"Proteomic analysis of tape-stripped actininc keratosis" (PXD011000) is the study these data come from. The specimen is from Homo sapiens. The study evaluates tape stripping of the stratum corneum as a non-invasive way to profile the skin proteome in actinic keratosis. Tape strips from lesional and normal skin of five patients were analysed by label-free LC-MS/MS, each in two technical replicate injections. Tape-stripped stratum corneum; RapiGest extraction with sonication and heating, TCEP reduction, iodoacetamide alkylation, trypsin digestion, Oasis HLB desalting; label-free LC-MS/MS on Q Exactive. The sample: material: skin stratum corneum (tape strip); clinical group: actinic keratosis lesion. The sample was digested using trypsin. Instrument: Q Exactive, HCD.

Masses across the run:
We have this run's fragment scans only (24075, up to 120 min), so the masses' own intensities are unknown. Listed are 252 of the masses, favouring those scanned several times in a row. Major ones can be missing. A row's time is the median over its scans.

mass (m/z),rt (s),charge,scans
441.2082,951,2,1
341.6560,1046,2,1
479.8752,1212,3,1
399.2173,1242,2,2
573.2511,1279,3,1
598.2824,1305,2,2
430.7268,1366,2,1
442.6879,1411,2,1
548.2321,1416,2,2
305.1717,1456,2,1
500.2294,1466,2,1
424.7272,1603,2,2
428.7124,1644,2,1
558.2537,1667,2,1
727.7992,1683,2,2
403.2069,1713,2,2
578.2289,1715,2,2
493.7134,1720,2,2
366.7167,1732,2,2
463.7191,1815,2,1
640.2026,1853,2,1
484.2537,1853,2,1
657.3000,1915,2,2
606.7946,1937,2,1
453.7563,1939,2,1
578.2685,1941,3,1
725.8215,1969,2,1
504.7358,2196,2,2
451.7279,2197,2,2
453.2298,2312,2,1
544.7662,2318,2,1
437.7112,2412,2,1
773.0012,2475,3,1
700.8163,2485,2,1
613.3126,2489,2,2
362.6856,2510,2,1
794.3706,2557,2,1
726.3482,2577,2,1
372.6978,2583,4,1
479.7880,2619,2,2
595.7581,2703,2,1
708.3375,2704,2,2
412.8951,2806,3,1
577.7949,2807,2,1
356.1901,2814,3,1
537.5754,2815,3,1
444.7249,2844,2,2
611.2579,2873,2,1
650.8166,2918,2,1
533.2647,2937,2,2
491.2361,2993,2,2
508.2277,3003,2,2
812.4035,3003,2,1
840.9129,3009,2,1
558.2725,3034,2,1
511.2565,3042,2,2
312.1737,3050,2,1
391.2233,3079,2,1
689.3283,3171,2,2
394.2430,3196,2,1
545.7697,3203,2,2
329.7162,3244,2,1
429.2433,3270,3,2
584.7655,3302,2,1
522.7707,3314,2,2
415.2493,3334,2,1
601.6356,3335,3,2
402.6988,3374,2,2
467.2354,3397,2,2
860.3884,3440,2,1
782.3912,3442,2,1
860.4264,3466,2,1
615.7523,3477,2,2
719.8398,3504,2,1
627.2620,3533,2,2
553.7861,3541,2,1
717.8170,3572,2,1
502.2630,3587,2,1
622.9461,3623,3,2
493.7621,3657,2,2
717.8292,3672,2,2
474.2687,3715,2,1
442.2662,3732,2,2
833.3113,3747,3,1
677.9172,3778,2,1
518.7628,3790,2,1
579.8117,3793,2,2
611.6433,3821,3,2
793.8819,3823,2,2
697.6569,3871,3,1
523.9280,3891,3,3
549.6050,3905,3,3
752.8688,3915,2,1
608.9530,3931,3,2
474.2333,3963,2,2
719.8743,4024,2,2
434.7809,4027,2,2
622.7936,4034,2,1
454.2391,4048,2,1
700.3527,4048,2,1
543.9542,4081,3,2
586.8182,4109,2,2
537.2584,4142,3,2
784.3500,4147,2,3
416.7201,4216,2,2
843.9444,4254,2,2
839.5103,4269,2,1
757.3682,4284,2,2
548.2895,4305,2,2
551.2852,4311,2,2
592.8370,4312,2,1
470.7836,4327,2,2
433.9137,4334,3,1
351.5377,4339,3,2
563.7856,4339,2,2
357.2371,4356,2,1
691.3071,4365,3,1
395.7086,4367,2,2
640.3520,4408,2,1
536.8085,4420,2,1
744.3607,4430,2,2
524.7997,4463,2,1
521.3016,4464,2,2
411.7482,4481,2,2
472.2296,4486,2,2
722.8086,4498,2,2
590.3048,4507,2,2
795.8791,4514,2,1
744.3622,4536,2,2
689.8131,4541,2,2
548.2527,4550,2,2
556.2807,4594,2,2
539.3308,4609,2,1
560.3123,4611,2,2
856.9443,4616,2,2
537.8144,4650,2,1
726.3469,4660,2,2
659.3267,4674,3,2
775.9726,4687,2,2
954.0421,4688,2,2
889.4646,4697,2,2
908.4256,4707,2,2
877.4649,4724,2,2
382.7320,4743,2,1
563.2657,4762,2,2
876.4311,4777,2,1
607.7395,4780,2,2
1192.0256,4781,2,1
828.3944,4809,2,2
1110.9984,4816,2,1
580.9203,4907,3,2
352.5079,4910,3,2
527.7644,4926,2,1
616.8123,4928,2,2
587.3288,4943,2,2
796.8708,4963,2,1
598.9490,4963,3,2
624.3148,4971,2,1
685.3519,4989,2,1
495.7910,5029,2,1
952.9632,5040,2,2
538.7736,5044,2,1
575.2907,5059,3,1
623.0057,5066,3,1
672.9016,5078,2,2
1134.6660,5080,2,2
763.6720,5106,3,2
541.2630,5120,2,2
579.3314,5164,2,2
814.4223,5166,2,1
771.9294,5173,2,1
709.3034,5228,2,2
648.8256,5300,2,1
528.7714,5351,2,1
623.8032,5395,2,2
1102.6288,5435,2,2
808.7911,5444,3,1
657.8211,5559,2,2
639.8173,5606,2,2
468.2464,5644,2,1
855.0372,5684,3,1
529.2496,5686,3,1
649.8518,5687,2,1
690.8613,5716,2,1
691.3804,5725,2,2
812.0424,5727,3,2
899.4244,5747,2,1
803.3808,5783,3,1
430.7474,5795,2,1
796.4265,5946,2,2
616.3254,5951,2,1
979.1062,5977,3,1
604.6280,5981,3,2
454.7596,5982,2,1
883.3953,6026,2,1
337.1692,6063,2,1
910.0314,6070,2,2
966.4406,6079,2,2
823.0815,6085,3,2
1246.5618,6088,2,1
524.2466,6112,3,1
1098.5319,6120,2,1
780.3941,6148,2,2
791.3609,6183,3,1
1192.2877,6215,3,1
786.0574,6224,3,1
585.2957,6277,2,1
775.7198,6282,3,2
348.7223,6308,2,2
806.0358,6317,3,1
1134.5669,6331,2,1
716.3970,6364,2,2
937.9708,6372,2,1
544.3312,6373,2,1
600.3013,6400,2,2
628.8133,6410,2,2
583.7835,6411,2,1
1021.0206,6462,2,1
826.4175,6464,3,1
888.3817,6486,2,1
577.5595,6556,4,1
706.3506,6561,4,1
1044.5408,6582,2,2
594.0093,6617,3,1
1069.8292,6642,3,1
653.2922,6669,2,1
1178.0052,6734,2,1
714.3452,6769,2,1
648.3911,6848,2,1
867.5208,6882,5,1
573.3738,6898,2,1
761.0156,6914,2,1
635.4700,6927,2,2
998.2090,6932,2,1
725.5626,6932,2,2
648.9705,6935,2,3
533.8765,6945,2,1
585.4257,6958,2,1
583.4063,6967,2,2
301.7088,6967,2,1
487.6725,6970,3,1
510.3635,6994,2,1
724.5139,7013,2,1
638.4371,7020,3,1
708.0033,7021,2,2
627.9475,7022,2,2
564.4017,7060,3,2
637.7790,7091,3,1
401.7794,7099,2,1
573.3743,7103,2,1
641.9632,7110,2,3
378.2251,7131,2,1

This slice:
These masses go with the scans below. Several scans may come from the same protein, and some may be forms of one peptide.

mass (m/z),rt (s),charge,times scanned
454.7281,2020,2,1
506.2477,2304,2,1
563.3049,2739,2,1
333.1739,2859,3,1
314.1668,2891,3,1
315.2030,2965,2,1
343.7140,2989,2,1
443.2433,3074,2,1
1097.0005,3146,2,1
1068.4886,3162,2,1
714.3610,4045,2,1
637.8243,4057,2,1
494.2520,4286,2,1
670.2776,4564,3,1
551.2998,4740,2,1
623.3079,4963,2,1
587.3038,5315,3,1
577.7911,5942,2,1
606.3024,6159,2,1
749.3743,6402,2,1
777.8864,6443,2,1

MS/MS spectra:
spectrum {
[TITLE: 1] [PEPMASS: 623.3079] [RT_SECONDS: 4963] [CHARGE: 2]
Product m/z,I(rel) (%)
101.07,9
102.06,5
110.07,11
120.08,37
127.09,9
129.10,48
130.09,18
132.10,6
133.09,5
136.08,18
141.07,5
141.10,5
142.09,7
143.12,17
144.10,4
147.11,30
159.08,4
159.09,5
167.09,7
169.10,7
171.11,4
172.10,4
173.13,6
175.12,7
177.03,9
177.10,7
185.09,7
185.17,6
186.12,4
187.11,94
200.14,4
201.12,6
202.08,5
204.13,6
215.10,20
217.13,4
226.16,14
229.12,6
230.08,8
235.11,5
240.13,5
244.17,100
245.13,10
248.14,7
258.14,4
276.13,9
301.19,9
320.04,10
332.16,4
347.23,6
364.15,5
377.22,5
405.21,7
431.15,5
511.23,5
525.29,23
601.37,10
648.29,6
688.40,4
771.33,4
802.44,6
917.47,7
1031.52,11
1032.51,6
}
What it could be:
1. DVNDNSPFIPK	99%
From: Desmocollin-2 (DSC2, Q02487)
Explained peaks: {"y1": 147.11, "y2": 244.17, "y5": 601.37, "y5²⁺": 301.19, "y6": 688.40, "y8": 917.47, "y9": 1031.52, "b2": 215.10, "y1-H2O": 129.10, "y1-NH3": 130.09, "y2-H2O": 226.16, "a2": 187.11, "internal-SP": 185.09, "internal-NS": 202.08, "internal-PF-CO": 217.13, "internal-ND": 230.08, "internal-PF": 245.13, "internal-SPF": 332.16, "internal-NDNS": 431.15, "immonium F": 120.08}

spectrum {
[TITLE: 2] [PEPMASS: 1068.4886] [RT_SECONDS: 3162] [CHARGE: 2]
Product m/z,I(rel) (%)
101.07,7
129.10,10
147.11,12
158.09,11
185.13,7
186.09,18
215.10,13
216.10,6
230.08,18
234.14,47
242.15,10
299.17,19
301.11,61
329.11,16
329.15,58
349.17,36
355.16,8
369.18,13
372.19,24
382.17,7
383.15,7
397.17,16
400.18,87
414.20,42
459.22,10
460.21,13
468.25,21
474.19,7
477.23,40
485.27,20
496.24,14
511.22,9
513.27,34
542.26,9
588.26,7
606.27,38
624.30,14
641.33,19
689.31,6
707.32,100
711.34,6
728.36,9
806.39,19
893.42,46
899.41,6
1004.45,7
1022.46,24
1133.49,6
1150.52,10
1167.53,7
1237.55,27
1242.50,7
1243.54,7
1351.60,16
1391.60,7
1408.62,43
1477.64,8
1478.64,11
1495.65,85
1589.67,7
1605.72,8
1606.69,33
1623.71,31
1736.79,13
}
What it could be:
1. VDNALQSGNSQESVTEQDSK	99%
From: Immunoglobulin kappa light chain (P0DOX7) (or a close relative)
Explained peaks: {"y1": 147.11, "y2": 234.14, "y3": 349.17, "y4": 477.23, "y5": 606.27, "y6": 707.32, "y7": 806.39, "y8": 893.42, "y9": 1022.46, "y10": 1150.52, "y11": 1237.55, "y12": 1351.60, "y13": 1408.62, "y14": 1495.65, "y15": 1623.71, "y16": 1736.79, "b2": 215.10, "b3": 329.15, "b4": 400.18, "b5": 513.27, "b6": 641.33, "b7": 728.36, "y1-H2O": 129.10, "y4-H2O": 459.22, "y4-NH3": 460.21, "y5-H2O": 588.26, "y6-H2O": 689.31, "y9-H2O": 1004.45, "y10-NH3": 1133.49, "y13-NH3": 1391.60, "y14-H2O": 1477.64, "y14-NH3": 1478.64, "y15-NH3": 1606.69, "b4-H2O": 382.17, "b4-NH3": 383.15, "b5-NH3": 496.24, "b6-NH3": 624.30, "b7-NH3": 711.34, "a4": 372.19, "a5": 485.27, "internal-NA-CO": 158.09, "internal-AL": 185.13, "internal-NA": 186.09, "internal-QS": 216.10, "internal-DN": 230.08, "internal-LQ": 242.15, "internal-NAL": 299.17, "internal-DNA": 301.11, "internal-DNAL": 414.20, "immonium Q": 101.07}

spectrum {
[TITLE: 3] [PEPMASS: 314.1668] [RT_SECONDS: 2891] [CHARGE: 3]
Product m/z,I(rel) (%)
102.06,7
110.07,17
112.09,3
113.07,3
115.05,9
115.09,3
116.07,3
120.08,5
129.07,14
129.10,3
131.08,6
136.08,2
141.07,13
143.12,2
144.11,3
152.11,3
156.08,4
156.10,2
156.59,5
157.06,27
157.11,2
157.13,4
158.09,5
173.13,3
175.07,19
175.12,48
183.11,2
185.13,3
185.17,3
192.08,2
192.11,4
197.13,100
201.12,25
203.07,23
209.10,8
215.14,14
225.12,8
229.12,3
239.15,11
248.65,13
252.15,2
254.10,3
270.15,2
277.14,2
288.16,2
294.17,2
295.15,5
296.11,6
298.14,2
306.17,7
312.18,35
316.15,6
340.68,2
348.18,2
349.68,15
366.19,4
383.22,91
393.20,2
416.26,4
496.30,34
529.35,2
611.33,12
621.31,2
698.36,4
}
What it could be:
1. ELSDIAHR	99%
From: Fructose-bisphosphate aldolase A (ALDOA, P04075)
Explained peaks: {"y1": 175.12, "y2": 312.18, "y2²⁺": 156.59, "y3": 383.22, "y3²⁺": 192.11, "y4": 496.30, "y4²⁺": 248.65, "y5": 611.33, "y5²⁺": 306.17, "y6": 698.36, "y6²⁺": 349.68, "y1-H2O": 157.11, "y1-NH3": 158.09, "y2-H2O": 294.17, "y2-NH3": 295.15, "y3-NH3": 366.19, "y6-H2O²⁺": 340.68, "b2-H2O": 225.12, "a1": 102.06, "a2": 215.14, "internal-IA-CO": 157.13, "internal-LS-CO": 173.13, "internal-SD-CO": 175.07, "internal-LS-H2O": 183.11, "internal-IA": 185.13, "internal-LS": 201.12, "internal-SD": 203.07, "internal-AH": 209.10, "internal-DI": 229.12, "internal-LSD-H2O": 298.14, "internal-LSD": 316.15, "immonium H": 110.07, "immonium R-NH3": 112.09}

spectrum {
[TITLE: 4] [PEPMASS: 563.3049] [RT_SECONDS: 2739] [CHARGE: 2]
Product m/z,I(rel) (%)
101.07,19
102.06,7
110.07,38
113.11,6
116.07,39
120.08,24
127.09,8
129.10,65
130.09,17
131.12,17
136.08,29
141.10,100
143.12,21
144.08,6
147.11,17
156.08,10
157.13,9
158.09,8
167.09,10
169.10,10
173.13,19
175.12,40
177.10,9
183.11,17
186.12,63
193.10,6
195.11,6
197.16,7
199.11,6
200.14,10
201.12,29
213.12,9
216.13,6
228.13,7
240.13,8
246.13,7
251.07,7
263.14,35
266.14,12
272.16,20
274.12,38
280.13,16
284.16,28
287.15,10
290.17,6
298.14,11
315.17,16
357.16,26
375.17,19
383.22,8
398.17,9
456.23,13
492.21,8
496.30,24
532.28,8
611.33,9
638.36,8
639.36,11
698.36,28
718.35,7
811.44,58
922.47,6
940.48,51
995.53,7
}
Relative to scan 3, this peptide measures about 185.12 Da heavier. Recurring here: that scan's y1, y3, y4, y5 and y6.
What it could be:
1. (+57.02)-KELSDIAHR	80%
2. K(+57.02)ELSDIAHR	5%
The doubt is over which residue is modified.
From: Fructose-bisphosphate aldolase A (ALDOA, P04075)
Explained peaks for the first candidate: {"y1": 175.12, "y3": 383.22, "y4": 496.30, "y5": 611.33, "y6": 698.36, "y7": 811.44, "y8": 940.48, "b1": 186.12, "b2": 315.17, "y1-NH3": 158.09, "y8-H2O": 922.47, "b2-NH3": 298.14, "immonium E": 102.06, "immonium H": 110.07}

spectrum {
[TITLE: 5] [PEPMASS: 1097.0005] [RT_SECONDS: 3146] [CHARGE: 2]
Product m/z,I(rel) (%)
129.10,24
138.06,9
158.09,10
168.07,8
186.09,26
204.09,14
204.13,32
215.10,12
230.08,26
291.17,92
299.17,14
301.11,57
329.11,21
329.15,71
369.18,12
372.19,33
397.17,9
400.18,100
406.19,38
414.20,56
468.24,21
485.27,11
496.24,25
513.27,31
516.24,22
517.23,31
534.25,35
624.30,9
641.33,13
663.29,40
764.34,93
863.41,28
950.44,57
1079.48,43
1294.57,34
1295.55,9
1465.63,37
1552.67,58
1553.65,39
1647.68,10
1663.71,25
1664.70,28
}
What it could be: no confident match

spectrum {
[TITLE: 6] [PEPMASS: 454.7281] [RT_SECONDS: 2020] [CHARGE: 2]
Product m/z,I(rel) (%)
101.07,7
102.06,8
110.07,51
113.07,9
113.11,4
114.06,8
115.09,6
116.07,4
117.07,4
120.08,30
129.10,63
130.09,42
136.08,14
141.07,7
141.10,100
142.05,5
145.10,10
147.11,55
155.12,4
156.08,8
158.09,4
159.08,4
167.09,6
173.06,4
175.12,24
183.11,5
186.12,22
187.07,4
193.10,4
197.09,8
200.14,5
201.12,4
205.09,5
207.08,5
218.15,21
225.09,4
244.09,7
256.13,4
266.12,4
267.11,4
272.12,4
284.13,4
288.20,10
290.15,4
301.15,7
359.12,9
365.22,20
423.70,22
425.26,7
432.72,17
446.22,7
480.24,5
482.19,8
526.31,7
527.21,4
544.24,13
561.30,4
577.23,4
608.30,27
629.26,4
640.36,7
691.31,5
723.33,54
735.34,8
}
What it could be:
1. (+57.02)-KDGADFAK	85%
From: Fructose-bisphosphate aldolase A (ALDOA, P04075) (or a close relative)
Explained peaks: {"y1": 147.11, "y2": 218.15, "y3": 365.22, "y4": 480.24, "y6": 608.30, "y7": 723.33, "b1": 186.12, "b2": 301.15, "b5": 544.24, "b6": 691.31, "y1-H2O": 129.10, "y1-NH3": 130.09, "y2-H2O": 200.14, "y2-NH3": 201.12, "b2-NH3": 284.13, "b5-NH3": 527.21, "precursor-NH3²⁺": 446.22, "internal-DGA": 244.09, "internal-DGAD": 359.12, "immonium F": 120.08}

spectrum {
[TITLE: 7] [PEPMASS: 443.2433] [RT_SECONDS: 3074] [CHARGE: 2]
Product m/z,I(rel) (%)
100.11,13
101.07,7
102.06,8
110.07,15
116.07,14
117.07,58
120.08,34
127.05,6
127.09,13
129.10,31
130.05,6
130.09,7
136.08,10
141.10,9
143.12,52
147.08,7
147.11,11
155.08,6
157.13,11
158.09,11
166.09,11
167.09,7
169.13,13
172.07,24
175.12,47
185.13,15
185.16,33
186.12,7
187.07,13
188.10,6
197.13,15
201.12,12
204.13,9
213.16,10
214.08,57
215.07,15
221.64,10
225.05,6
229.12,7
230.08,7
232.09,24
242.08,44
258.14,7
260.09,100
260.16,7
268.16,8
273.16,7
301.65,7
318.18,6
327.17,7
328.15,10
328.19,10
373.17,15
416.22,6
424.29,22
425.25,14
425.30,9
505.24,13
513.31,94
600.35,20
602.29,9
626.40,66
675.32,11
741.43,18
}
What it could be:
1. (+57.02)-SDIAPVAR	90%
From: Alpha-2-macroglobulin (A2M, P01023)
Explained peaks: {"y1": 175.12, "y4²⁺": 221.64, "y5": 513.31, "y6": 626.40, "y7": 741.43, "b2": 260.09, "b3": 373.17, "y1-NH3": 158.09, "b2-H2O": 242.08, "a1": 117.07, "a2": 232.09, "internal-IA-CO": 157.13, "internal-PV-CO": 169.13, "internal-IA": 185.13, "internal-PV": 197.13, "internal-DI-CO": 201.12, "internal-DI": 229.12, "internal-APV": 268.16}

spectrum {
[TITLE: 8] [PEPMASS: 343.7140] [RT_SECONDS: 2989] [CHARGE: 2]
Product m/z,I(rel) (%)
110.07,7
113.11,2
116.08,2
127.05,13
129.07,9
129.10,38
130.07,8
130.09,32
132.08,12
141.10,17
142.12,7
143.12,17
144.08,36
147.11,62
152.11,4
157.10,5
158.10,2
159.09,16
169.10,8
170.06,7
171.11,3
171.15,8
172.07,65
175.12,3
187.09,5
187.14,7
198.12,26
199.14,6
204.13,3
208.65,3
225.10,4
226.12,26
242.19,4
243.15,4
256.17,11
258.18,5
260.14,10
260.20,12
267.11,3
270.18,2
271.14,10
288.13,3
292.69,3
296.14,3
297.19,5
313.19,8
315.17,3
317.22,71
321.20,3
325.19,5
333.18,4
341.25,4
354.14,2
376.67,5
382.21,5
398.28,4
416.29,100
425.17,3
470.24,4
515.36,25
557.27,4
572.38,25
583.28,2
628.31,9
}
What it could be:
1. (+57.02)-GGVVGIK	90%
From: Fructose-bisphosphate aldolase A (ALDOA, P04075)
Explained peaks: {"y1": 147.11, "y2": 260.20, "y3": 317.22, "y4": 416.29, "y4²⁺": 208.65, "y5": 515.36, "y5²⁺": 258.18, "y6": 572.38, "b2": 172.07, "b3": 271.14, "y1-H2O": 129.10, "y1-NH3": 130.09, "y2-H2O": 242.19, "y4-H2O": 398.28, "a2": 144.08, "a3": 243.15, "internal-GI-CO": 143.12, "internal-GV": 157.10, "internal-GI": 171.11, "internal-VV-CO": 171.15, "internal-VV": 199.14, "internal-GVV": 256.17, "internal-VGI": 270.18, "internal-GVVG": 313.19}

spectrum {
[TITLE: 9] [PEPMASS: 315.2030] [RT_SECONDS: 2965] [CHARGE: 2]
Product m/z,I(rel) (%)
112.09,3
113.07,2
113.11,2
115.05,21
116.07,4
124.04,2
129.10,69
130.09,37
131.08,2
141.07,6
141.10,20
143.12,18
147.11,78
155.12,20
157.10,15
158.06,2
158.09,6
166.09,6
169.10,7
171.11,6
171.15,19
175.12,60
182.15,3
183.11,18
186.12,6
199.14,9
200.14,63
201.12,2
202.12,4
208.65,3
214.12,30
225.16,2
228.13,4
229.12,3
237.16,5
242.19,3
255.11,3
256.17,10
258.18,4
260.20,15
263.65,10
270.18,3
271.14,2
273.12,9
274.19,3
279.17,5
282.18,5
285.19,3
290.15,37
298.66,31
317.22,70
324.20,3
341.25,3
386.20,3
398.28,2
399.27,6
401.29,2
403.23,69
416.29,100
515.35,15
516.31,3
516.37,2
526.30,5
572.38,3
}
Compared with scan 8, the neutral mass is about 57.02 Da lighter. Recurring here: that scan's y1, y2, y3, y4, y4²⁺, y5, y5²⁺ and y6. Moved by the same mass: that scan's b2 to 115.05, b3 to 214.12.
What it could be:
1. GGVVGIK	99%
From: Fructose-bisphosphate aldolase A (ALDOA, P04075)
Explained peaks: {"y1": 147.11, "y2": 260.20, "y3": 317.22, "y4": 416.29, "y4²⁺": 208.65, "y5": 515.35, "y5²⁺": 258.18, "y6": 572.38, "b2": 115.05, "b3": 214.12, "y1-H2O": 129.10, "y1-NH3": 130.09, "y2-H2O": 242.19, "y4-H2O": 398.28, "a3": 186.12, "internal-GVV": 256.17, "internal-VGI": 270.18}

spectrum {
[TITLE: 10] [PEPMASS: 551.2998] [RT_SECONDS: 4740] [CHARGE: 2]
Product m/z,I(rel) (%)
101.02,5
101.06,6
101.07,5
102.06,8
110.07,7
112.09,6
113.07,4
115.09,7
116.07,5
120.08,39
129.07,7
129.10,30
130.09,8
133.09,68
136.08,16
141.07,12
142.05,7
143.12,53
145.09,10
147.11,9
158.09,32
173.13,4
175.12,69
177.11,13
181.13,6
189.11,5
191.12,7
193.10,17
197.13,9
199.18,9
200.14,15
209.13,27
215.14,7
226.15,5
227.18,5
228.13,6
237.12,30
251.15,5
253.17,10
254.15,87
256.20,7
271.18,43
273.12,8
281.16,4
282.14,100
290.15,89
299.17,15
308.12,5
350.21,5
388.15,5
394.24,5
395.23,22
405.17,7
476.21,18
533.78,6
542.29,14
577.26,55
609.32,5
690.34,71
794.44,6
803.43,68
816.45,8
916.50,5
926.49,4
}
What it could be:
1. (+57.02)-QLLLTADDR	25%
From: Fructose-bisphosphate aldolase A (ALDOA, P04075), if the peptide is right
Explained peaks: {"y1": 175.12, "y2": 290.15, "y3": 405.17, "y4": 476.21, "y5": 577.26, "y6": 690.34, "y7": 803.43, "y8": 916.50, "b2": 299.17, "y2-NH3": 273.12, "y3-NH3": 388.15, "b2-H2O": 281.16, "b2-NH3": 282.14, "b3-H2O": 394.24, "b3-NH3": 395.23, "b7-H2O": 794.44, "a1": 158.09, "a2": 271.18, "precursor-H2O²⁺": 542.29, "internal-LT-H2O": 197.13, "internal-LL-CO": 199.18, "internal-LT": 215.14, "internal-LL": 227.18, "immonium Q": 101.07, "immonium R-NH3": 112.09}

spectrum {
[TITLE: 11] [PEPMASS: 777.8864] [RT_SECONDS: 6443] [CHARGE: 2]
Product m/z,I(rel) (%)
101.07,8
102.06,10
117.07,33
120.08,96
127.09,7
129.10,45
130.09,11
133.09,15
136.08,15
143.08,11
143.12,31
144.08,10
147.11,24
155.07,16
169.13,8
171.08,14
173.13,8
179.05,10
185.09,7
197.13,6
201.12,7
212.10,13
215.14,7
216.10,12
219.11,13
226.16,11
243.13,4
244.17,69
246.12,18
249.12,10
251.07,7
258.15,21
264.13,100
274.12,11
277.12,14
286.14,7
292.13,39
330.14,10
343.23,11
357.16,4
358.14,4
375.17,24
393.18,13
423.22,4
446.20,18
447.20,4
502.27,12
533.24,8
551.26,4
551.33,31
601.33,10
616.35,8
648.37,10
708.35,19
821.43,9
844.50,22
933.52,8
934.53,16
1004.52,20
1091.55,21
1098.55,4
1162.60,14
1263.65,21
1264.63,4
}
What it could be:
1. (+57.02)-SFTASC(+57.02)PVSAFVPK	65%
From: Oxaloacetate tautomerase FAHD1, mitochondrial (FAHD1, Q6P587), if the peptide is right
Explained peaks: {"y1": 147.11, "y2": 244.17, "y3": 343.23, "y6": 648.37, "y8": 844.50, "y9": 1004.52, "y10": 1091.55, "y11": 1162.60, "y12": 1263.65, "b2": 292.13, "b3": 393.18, "y1-H2O": 129.10, "y1-NH3": 130.09, "y2-H2O": 226.16, "b2-H2O": 274.12, "b3-H2O": 375.17, "b4-H2O": 446.20, "b5-H2O": 533.24, "a1": 117.07, "a2": 264.13, "internal-PV-CO": 169.13, "internal-PV": 197.13, "internal-AF": 219.11, "internal-FT": 249.12, "internal-VSA": 258.15, "internal-C(+57.02)PV": 357.16, "internal-PVSAF": 502.27, "internal-PVSAFV": 601.33, "immonium F": 120.08}

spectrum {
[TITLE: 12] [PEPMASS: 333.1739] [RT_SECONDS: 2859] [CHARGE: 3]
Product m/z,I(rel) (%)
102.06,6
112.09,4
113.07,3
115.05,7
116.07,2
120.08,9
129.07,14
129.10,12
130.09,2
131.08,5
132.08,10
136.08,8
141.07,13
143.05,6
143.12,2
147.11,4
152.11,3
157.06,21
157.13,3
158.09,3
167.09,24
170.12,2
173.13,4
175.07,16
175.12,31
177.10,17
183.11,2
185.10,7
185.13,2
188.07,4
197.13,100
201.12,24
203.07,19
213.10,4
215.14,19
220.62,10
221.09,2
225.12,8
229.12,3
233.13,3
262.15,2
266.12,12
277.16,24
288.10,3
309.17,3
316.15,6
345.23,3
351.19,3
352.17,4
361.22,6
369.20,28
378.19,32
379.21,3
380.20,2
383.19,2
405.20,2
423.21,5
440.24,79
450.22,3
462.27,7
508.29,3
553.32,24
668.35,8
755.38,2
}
Against scan 3, this peptide measures about 57.02 Da heavier. Recurring here: that scan's y1. Shifted by that mass, divided by the ion's charge: that scan's y2 to 369.20, y2²⁺ to 185.10, y3 to 440.24, y3²⁺ to 220.62, y4 to 553.32.
What it could be:
1. ELSDIAH(+57.02)R	90%
From: Fructose-bisphosphate aldolase A (ALDOA, P04075)
Explained peaks: {"y1": 175.12, "y2": 369.20, "y2²⁺": 185.10, "y3": 440.24, "y3²⁺": 220.62, "y4": 553.32, "y4²⁺": 277.16, "y5": 668.35, "y6": 755.38, "y6²⁺": 378.19, "y1-NH3": 158.09, "y2-H2O": 351.19, "y2-NH3": 352.17, "y3-NH3": 423.21, "b2-H2O": 225.12, "a1": 102.06, "a2": 215.14, "internal-IA-CO": 157.13, "internal-LS-CO": 173.13, "internal-SD-CO": 175.07, "internal-LS-H2O": 183.11, "internal-IA": 185.13, "internal-LS": 201.12, "internal-SD": 203.07, "internal-DI": 229.12, "internal-AH(+57.02)": 266.12, "internal-LSD": 316.15, "internal-IAH(+57.02)": 379.21, "immonium R-NH3": 112.09}

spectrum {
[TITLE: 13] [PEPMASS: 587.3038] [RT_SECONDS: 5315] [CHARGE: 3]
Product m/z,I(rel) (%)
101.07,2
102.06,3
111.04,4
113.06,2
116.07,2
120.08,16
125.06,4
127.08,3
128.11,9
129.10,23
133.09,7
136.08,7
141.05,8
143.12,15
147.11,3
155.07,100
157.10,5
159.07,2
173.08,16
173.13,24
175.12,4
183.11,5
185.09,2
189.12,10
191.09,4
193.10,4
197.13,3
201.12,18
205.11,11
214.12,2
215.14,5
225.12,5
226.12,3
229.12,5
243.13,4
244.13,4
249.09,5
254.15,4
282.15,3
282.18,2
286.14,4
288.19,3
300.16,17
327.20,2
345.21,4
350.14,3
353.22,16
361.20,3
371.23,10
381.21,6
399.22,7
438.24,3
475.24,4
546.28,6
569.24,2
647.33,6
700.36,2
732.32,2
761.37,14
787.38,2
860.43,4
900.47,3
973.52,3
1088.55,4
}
What it could be:
1. VTVEDKDLVNTANWR	99%
From: Desmocollin-2 (DSC2, Q02487)
Explained peaks: {"y1": 175.12, "y2": 361.20, "y3": 475.24, "y4": 546.28, "y5": 647.33, "y6": 761.37, "y7": 860.43, "y8": 973.52, "y9": 1088.55, "b2": 201.12, "b7": 787.38, "b8": 900.47, "b13²⁺": 700.36, "b2-H2O": 183.11, "b3-H2O": 282.18, "a2": 173.13, "internal-LVN": 327.20, "immonium E": 102.06}

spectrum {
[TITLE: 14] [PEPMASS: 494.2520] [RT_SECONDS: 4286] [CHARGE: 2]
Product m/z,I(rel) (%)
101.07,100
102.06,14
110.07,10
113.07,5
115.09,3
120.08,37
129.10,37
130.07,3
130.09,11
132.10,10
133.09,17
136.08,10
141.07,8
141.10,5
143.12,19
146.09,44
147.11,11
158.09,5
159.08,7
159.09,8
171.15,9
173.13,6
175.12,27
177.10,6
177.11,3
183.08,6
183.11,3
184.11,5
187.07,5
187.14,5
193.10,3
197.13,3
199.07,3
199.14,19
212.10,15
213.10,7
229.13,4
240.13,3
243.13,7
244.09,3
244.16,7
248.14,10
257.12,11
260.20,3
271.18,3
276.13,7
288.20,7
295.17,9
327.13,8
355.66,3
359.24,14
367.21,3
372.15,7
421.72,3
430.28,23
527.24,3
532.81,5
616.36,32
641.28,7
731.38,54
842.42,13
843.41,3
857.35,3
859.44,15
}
What it could be:
1. (+57.02)-AQDWAAIR	90%
From: Deoxyribonuclease-1-like 2 (DNASE1L2, Q92874)
Explained peaks: {"y1": 175.12, "y2": 288.20, "y3": 359.24, "y4": 430.28, "y5": 616.36, "y6": 731.38, "y7": 859.44, "b2": 257.12, "b3": 372.15, "y1-NH3": 158.09, "y2-NH3": 271.18, "y7-NH3": 842.42, "a1": 101.07, "a2": 229.13, "internal-QD": 244.09, "immonium W": 159.09}

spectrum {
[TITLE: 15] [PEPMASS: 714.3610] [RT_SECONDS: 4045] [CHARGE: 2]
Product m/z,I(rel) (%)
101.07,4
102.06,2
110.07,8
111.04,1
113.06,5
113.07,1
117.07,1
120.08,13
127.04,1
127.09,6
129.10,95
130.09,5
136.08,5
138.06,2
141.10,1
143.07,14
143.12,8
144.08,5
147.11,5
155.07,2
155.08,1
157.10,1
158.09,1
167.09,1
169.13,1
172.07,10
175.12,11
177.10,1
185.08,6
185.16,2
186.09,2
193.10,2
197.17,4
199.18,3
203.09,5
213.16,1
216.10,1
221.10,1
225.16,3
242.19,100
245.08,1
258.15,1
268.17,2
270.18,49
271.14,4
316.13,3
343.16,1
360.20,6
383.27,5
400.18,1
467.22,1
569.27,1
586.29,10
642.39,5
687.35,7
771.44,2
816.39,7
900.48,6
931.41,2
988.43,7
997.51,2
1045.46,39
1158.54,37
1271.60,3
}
What it could be:
1. (+57.02)-VLIGGDETPEGQR	85%
From: UDP-glucose 6-dehydrogenase (UGDH, O60701)
Explained peaks: {"y1": 175.12, "y3": 360.20, "y5": 586.29, "y6": 687.35, "y7": 816.39, "y8": 931.41, "y9": 988.43, "y10": 1045.46, "y11": 1158.54, "b1": 157.10, "b2": 270.18, "b3": 383.27, "y1-NH3": 158.09, "y5-NH3": 569.27, "y7-NH3²⁺": 400.18, "a1": 129.10, "a2": 242.19, "internal-GQ": 186.09, "internal-DE": 245.08, "internal-IGGD": 343.16, "immonium Q": 101.07, "immonium E": 102.06}

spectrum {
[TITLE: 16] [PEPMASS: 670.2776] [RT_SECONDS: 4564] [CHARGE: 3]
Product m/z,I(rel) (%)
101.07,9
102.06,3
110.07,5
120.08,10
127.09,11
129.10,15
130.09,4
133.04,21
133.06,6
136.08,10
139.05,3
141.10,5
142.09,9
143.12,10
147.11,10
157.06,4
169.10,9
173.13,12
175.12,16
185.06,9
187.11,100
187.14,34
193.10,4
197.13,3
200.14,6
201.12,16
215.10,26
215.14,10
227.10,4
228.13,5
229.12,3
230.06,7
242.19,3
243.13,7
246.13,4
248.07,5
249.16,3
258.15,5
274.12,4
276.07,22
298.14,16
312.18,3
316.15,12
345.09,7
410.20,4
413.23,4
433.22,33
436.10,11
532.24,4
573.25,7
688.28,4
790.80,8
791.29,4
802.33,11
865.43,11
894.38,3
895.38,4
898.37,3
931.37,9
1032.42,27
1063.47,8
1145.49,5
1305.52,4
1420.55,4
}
What it could be:
1. DVTLC(+57.02)DC(+57.02)ITENDC(+57.02)THR	99%
From: Desmocollin-2 (DSC2, Q02487)
Explained peaks: {"y1": 175.12, "y2": 312.18, "y3": 413.23, "y4": 573.25, "y5": 688.28, "y6": 802.33, "y7": 931.37, "y8": 1032.42, "y9": 1145.49, "y10": 1305.52, "y11": 1420.55, "y12²⁺": 790.80, "b2": 215.10, "b3": 316.15, "b3-H2O": 298.14, "a2": 187.11, "internal-C(+57.02)DC(+57.02)": 436.10, "immonium E": 102.06, "immonium H": 110.07, "immonium C(cam)": 133.04}

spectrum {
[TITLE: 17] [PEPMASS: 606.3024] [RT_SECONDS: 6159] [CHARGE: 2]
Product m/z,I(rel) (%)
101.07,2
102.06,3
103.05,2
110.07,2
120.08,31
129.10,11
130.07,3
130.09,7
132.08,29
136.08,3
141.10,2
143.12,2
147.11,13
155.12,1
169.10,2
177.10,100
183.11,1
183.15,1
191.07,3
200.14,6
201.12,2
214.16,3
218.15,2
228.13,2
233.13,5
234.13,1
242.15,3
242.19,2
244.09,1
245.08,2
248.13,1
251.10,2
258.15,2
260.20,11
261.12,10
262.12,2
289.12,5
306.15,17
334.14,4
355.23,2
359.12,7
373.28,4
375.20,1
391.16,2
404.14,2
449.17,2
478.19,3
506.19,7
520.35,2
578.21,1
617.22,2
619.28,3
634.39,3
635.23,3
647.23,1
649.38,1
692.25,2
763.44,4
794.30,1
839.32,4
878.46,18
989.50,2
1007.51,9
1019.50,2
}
What it could be:
1. (+57.02)-FEDENFILK	85%
From: Peptidyl-prolyl cis-trans isomerase A (PPIA, P62937)
Explained peaks: {"y1": 147.11, "y2": 260.20, "y3": 373.28, "y4": 520.35, "y5": 634.39, "y6": 763.44, "y7": 878.46, "y8": 1007.51, "b2": 334.14, "b3": 449.17, "b4": 578.21, "b5": 692.25, "b6": 839.32, "y1-H2O": 129.10, "y1-NH3": 130.09, "y2-H2O": 242.19, "y8-H2O": 989.50, "a1": 177.10, "a2": 306.15, "internal-NF-CO": 234.13, "internal-EN": 244.09, "internal-ED": 245.08, "internal-NF": 262.12, "internal-DEN": 359.12, "internal-NFI": 375.20, "internal-ENF": 391.16, "internal-DENF": 506.19, "immonium E": 102.06, "immonium F": 120.08}

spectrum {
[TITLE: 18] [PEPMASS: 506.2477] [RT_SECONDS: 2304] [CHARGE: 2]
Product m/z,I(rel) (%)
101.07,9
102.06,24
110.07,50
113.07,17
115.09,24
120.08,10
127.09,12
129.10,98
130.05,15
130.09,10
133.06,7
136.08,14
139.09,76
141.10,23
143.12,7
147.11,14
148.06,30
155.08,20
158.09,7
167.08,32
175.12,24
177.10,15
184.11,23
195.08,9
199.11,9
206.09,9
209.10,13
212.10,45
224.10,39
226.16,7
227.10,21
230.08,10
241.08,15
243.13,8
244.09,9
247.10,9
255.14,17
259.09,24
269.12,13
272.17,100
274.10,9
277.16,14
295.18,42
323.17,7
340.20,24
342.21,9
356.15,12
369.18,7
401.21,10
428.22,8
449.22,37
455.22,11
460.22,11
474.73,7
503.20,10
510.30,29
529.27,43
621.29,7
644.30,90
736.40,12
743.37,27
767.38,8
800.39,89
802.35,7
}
What it could be:
1. (+57.02)-GPGVDQEPR	80%
From: Desmocollin-2 (DSC2, Q02487), if the peptide is right
Explained peaks: {"y1": 175.12, "y2": 272.17, "y3": 401.21, "y4": 529.27, "y5": 644.30, "y6": 743.37, "y7": 800.39, "y8²⁺": 449.22, "b2": 212.10, "b3": 269.12, "y1-NH3": 158.09, "y2-NH3": 255.14, "a2": 184.11, "internal-PGVD": 369.18, "immonium Q": 101.07, "immonium E": 102.06}

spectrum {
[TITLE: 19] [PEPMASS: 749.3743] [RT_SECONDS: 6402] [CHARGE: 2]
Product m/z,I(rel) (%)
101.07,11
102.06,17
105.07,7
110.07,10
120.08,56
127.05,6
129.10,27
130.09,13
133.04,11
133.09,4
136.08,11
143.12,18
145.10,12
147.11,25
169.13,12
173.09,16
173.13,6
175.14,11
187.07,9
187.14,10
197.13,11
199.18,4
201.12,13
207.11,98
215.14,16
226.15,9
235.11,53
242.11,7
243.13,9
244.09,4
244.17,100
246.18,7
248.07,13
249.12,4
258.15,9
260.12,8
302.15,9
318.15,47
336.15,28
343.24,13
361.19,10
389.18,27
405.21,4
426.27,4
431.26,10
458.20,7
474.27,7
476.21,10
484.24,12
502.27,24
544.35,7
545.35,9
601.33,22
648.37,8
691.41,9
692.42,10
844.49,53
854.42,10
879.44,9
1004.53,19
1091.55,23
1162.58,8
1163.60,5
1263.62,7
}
What it could be:
1. SFTASC(+57.02)PVSAFVPK	99%
From: Oxaloacetate tautomerase FAHD1, mitochondrial (FAHD1, Q6P587)
Explained peaks: {"y1": 147.11, "y2": 244.17, "y3": 343.24, "y6": 648.37, "y8": 844.49, "y9": 1004.53, "y10": 1091.55, "b2": 235.11, "b3": 336.15, "y1-H2O": 129.10, "y1-NH3": 130.09, "y2-H2O": 226.15, "b3-H2O": 318.15, "b4-H2O": 389.18, "b5-H2O": 476.21, "a2": 207.11, "internal-TA-CO": 145.10, "internal-PV-CO": 169.13, "internal-TA": 173.09, "internal-PV": 197.13, "internal-TAS-H2O": 242.11, "internal-SC(+57.02)": 248.07, "internal-FT": 249.12, "internal-VSA": 258.15, "internal-TAS": 260.12, "internal-VSAF": 405.21, "internal-PVSAF": 502.27, "internal-PVSAFV": 601.33, "immonium F": 120.08, "immonium C(cam)": 133.04}

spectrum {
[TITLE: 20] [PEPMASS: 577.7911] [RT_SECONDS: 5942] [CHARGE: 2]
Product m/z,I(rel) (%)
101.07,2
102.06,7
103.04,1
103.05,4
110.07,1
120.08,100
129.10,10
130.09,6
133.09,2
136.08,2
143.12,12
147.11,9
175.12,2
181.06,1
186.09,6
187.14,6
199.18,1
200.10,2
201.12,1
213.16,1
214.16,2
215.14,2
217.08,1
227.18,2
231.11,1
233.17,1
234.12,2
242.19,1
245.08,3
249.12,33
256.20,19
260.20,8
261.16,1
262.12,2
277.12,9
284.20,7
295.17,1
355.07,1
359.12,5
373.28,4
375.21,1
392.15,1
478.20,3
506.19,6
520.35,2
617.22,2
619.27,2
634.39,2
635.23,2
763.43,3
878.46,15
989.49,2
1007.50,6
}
Relative to scan 17, the neutral mass is about 57.02 Da lighter. The peaks in common include scan 17's y1, y2, y3, y4, y5, y6, y7 and y8. Shifted by that mass: scan 17's b2 to 277.12, b3 to 392.15, b5 to 635.23.
What it could be:
1. FEDENFILK	99%
From: Peptidyl-prolyl cis-trans isomerase A (PPIA, P62937)
Explained peaks: {"y1": 147.11, "y2": 260.20, "y3": 373.28, "y4": 520.35, "y5": 634.39, "y6": 763.43, "y7": 878.46, "y8": 1007.50, "b2": 277.12, "b3": 392.15, "b5": 635.23, "y1-H2O": 129.10, "y1-NH3": 130.09, "y2-H2O": 242.19, "y8-H2O": 989.49, "b5-H2O": 617.22, "a2": 249.12, "internal-IL-CO": 199.18, "internal-ED-CO": 217.08, "internal-IL": 227.18, "internal-FI-CO": 233.17, "internal-NF-CO": 234.12, "internal-ED": 245.08, "internal-FI": 261.16, "internal-NF": 262.12, "internal-DEN": 359.12, "internal-NFI": 375.21, "internal-DENF": 506.19, "immonium E": 102.06, "immonium F": 120.08}

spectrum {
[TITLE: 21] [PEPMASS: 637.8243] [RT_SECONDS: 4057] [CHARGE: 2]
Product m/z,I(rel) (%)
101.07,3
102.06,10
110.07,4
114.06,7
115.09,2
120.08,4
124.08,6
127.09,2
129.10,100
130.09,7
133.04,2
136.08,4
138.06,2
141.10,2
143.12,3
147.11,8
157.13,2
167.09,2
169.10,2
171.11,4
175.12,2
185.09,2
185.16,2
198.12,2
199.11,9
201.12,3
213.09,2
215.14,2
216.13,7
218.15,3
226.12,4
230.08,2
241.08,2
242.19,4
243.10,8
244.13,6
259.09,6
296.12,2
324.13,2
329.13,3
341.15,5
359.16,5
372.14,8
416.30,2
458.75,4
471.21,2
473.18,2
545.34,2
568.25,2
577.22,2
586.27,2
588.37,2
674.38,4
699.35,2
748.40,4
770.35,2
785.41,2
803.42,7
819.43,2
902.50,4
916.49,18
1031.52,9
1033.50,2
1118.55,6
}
What it could be:
1. (+57.02)-VSDPAC(+57.02)GSIIAK	90%
From: Deoxyribonuclease-1-like 2 (DNASE1L2, Q92874)
Explained peaks: {"y1": 147.11, "y2": 218.15, "y6": 588.37, "y7": 748.40, "y8": 819.43, "y9": 916.49, "y9²⁺": 458.75, "y10": 1031.52, "y11": 1118.55, "b2": 244.13, "b3": 359.16, "y1-NH3": 130.09, "y2-NH3": 201.12, "b2-H2O": 226.12, "b3-H2O": 341.15, "a1": 129.10, "a2": 216.13, "internal-PA-CO": 141.10, "internal-PA": 169.10, "internal-DP-CO": 185.09, "internal-DP": 213.09, "internal-PAC(+57.02)": 329.13, "internal-PAC(+57.02)GS": 473.18, "internal-PAC(+57.02)GSI": 586.27, "immonium C(cam)": 133.04}

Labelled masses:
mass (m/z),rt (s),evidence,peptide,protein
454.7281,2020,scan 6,(+57.02)-KDGADFAK,ALDOA (or a close relative)
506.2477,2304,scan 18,(+57.02)-GPGVDQEPR (uncertain),"DSC2, if the peptide is right"
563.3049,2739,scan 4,(+57.02)-KELSDIAHR (site uncertain),ALDOA
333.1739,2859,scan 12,ELSDIAH(+57.02)R,ALDOA
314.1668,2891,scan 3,ELSDIAHR,ALDOA
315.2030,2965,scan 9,GGVVGIK,ALDOA
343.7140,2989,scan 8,(+57.02)-GGVVGIK,ALDOA
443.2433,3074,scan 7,(+57.02)-SDIAPVAR,A2M
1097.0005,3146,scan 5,unknown,-
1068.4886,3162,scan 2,VDNALQSGNSQESVTEQDSK,Immunoglobulin kappa light chain (P0DOX7) (or a close relative)
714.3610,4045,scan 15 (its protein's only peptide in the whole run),(+57.02)-VLIGGDETPEGQR,UGDH (rests on one peptide)
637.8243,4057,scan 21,(+57.02)-VSDPAC(+57.02)GSIIAK,DNASE1L2
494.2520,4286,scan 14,(+57.02)-AQDWAAIR,DNASE1L2
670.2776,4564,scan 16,DVTLC(+57.02)DC(+57.02)ITENDC(+57.02)THR,DSC2
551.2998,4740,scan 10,(+57.02)-QLLLTADDR (only a guess),"ALDOA, if the peptide is right"
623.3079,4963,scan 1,DVNDNSPFIPK,DSC2
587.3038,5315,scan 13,VTVEDKDLVNTANWR,DSC2
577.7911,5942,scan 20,FEDENFILK,PPIA
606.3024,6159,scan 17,(+57.02)-FEDENFILK,PPIA
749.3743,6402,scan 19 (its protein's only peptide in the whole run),SFTASC(+57.02)PVSAFVPK,FAHD1 (rests on one peptide)
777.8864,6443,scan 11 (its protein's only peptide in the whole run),(+57.02)-SFTASC(+57.02)PVSAFVPK (uncertain),"FAHD1, if the peptide is right (rests on one peptide)"

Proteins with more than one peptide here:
- Scans 1, 13 and 16: 3 peptides of Desmocollin-2 (DSC2, Q02487). These scans cover residues 376-390, 569-579 and 665-680 of its 901 residues. Scan 18 may belong here too.
- Scans 3, 4, 6, 8, 9 and 12: 4 peptides of Fructose-bisphosphate aldolase A (ALDOA, P04075). These scans cover residues 14-22, 102-108 and 140-147 of its 364 residues. 1 of the peptides could also come from a close relative. Scan 10 may belong here too.
- Scans 14 and 21: 2 peptides of Deoxyribonuclease-1-like 2 (DNASE1L2, Q92874). These scans cover residues 37-48 and 214-221 of its 299 residues.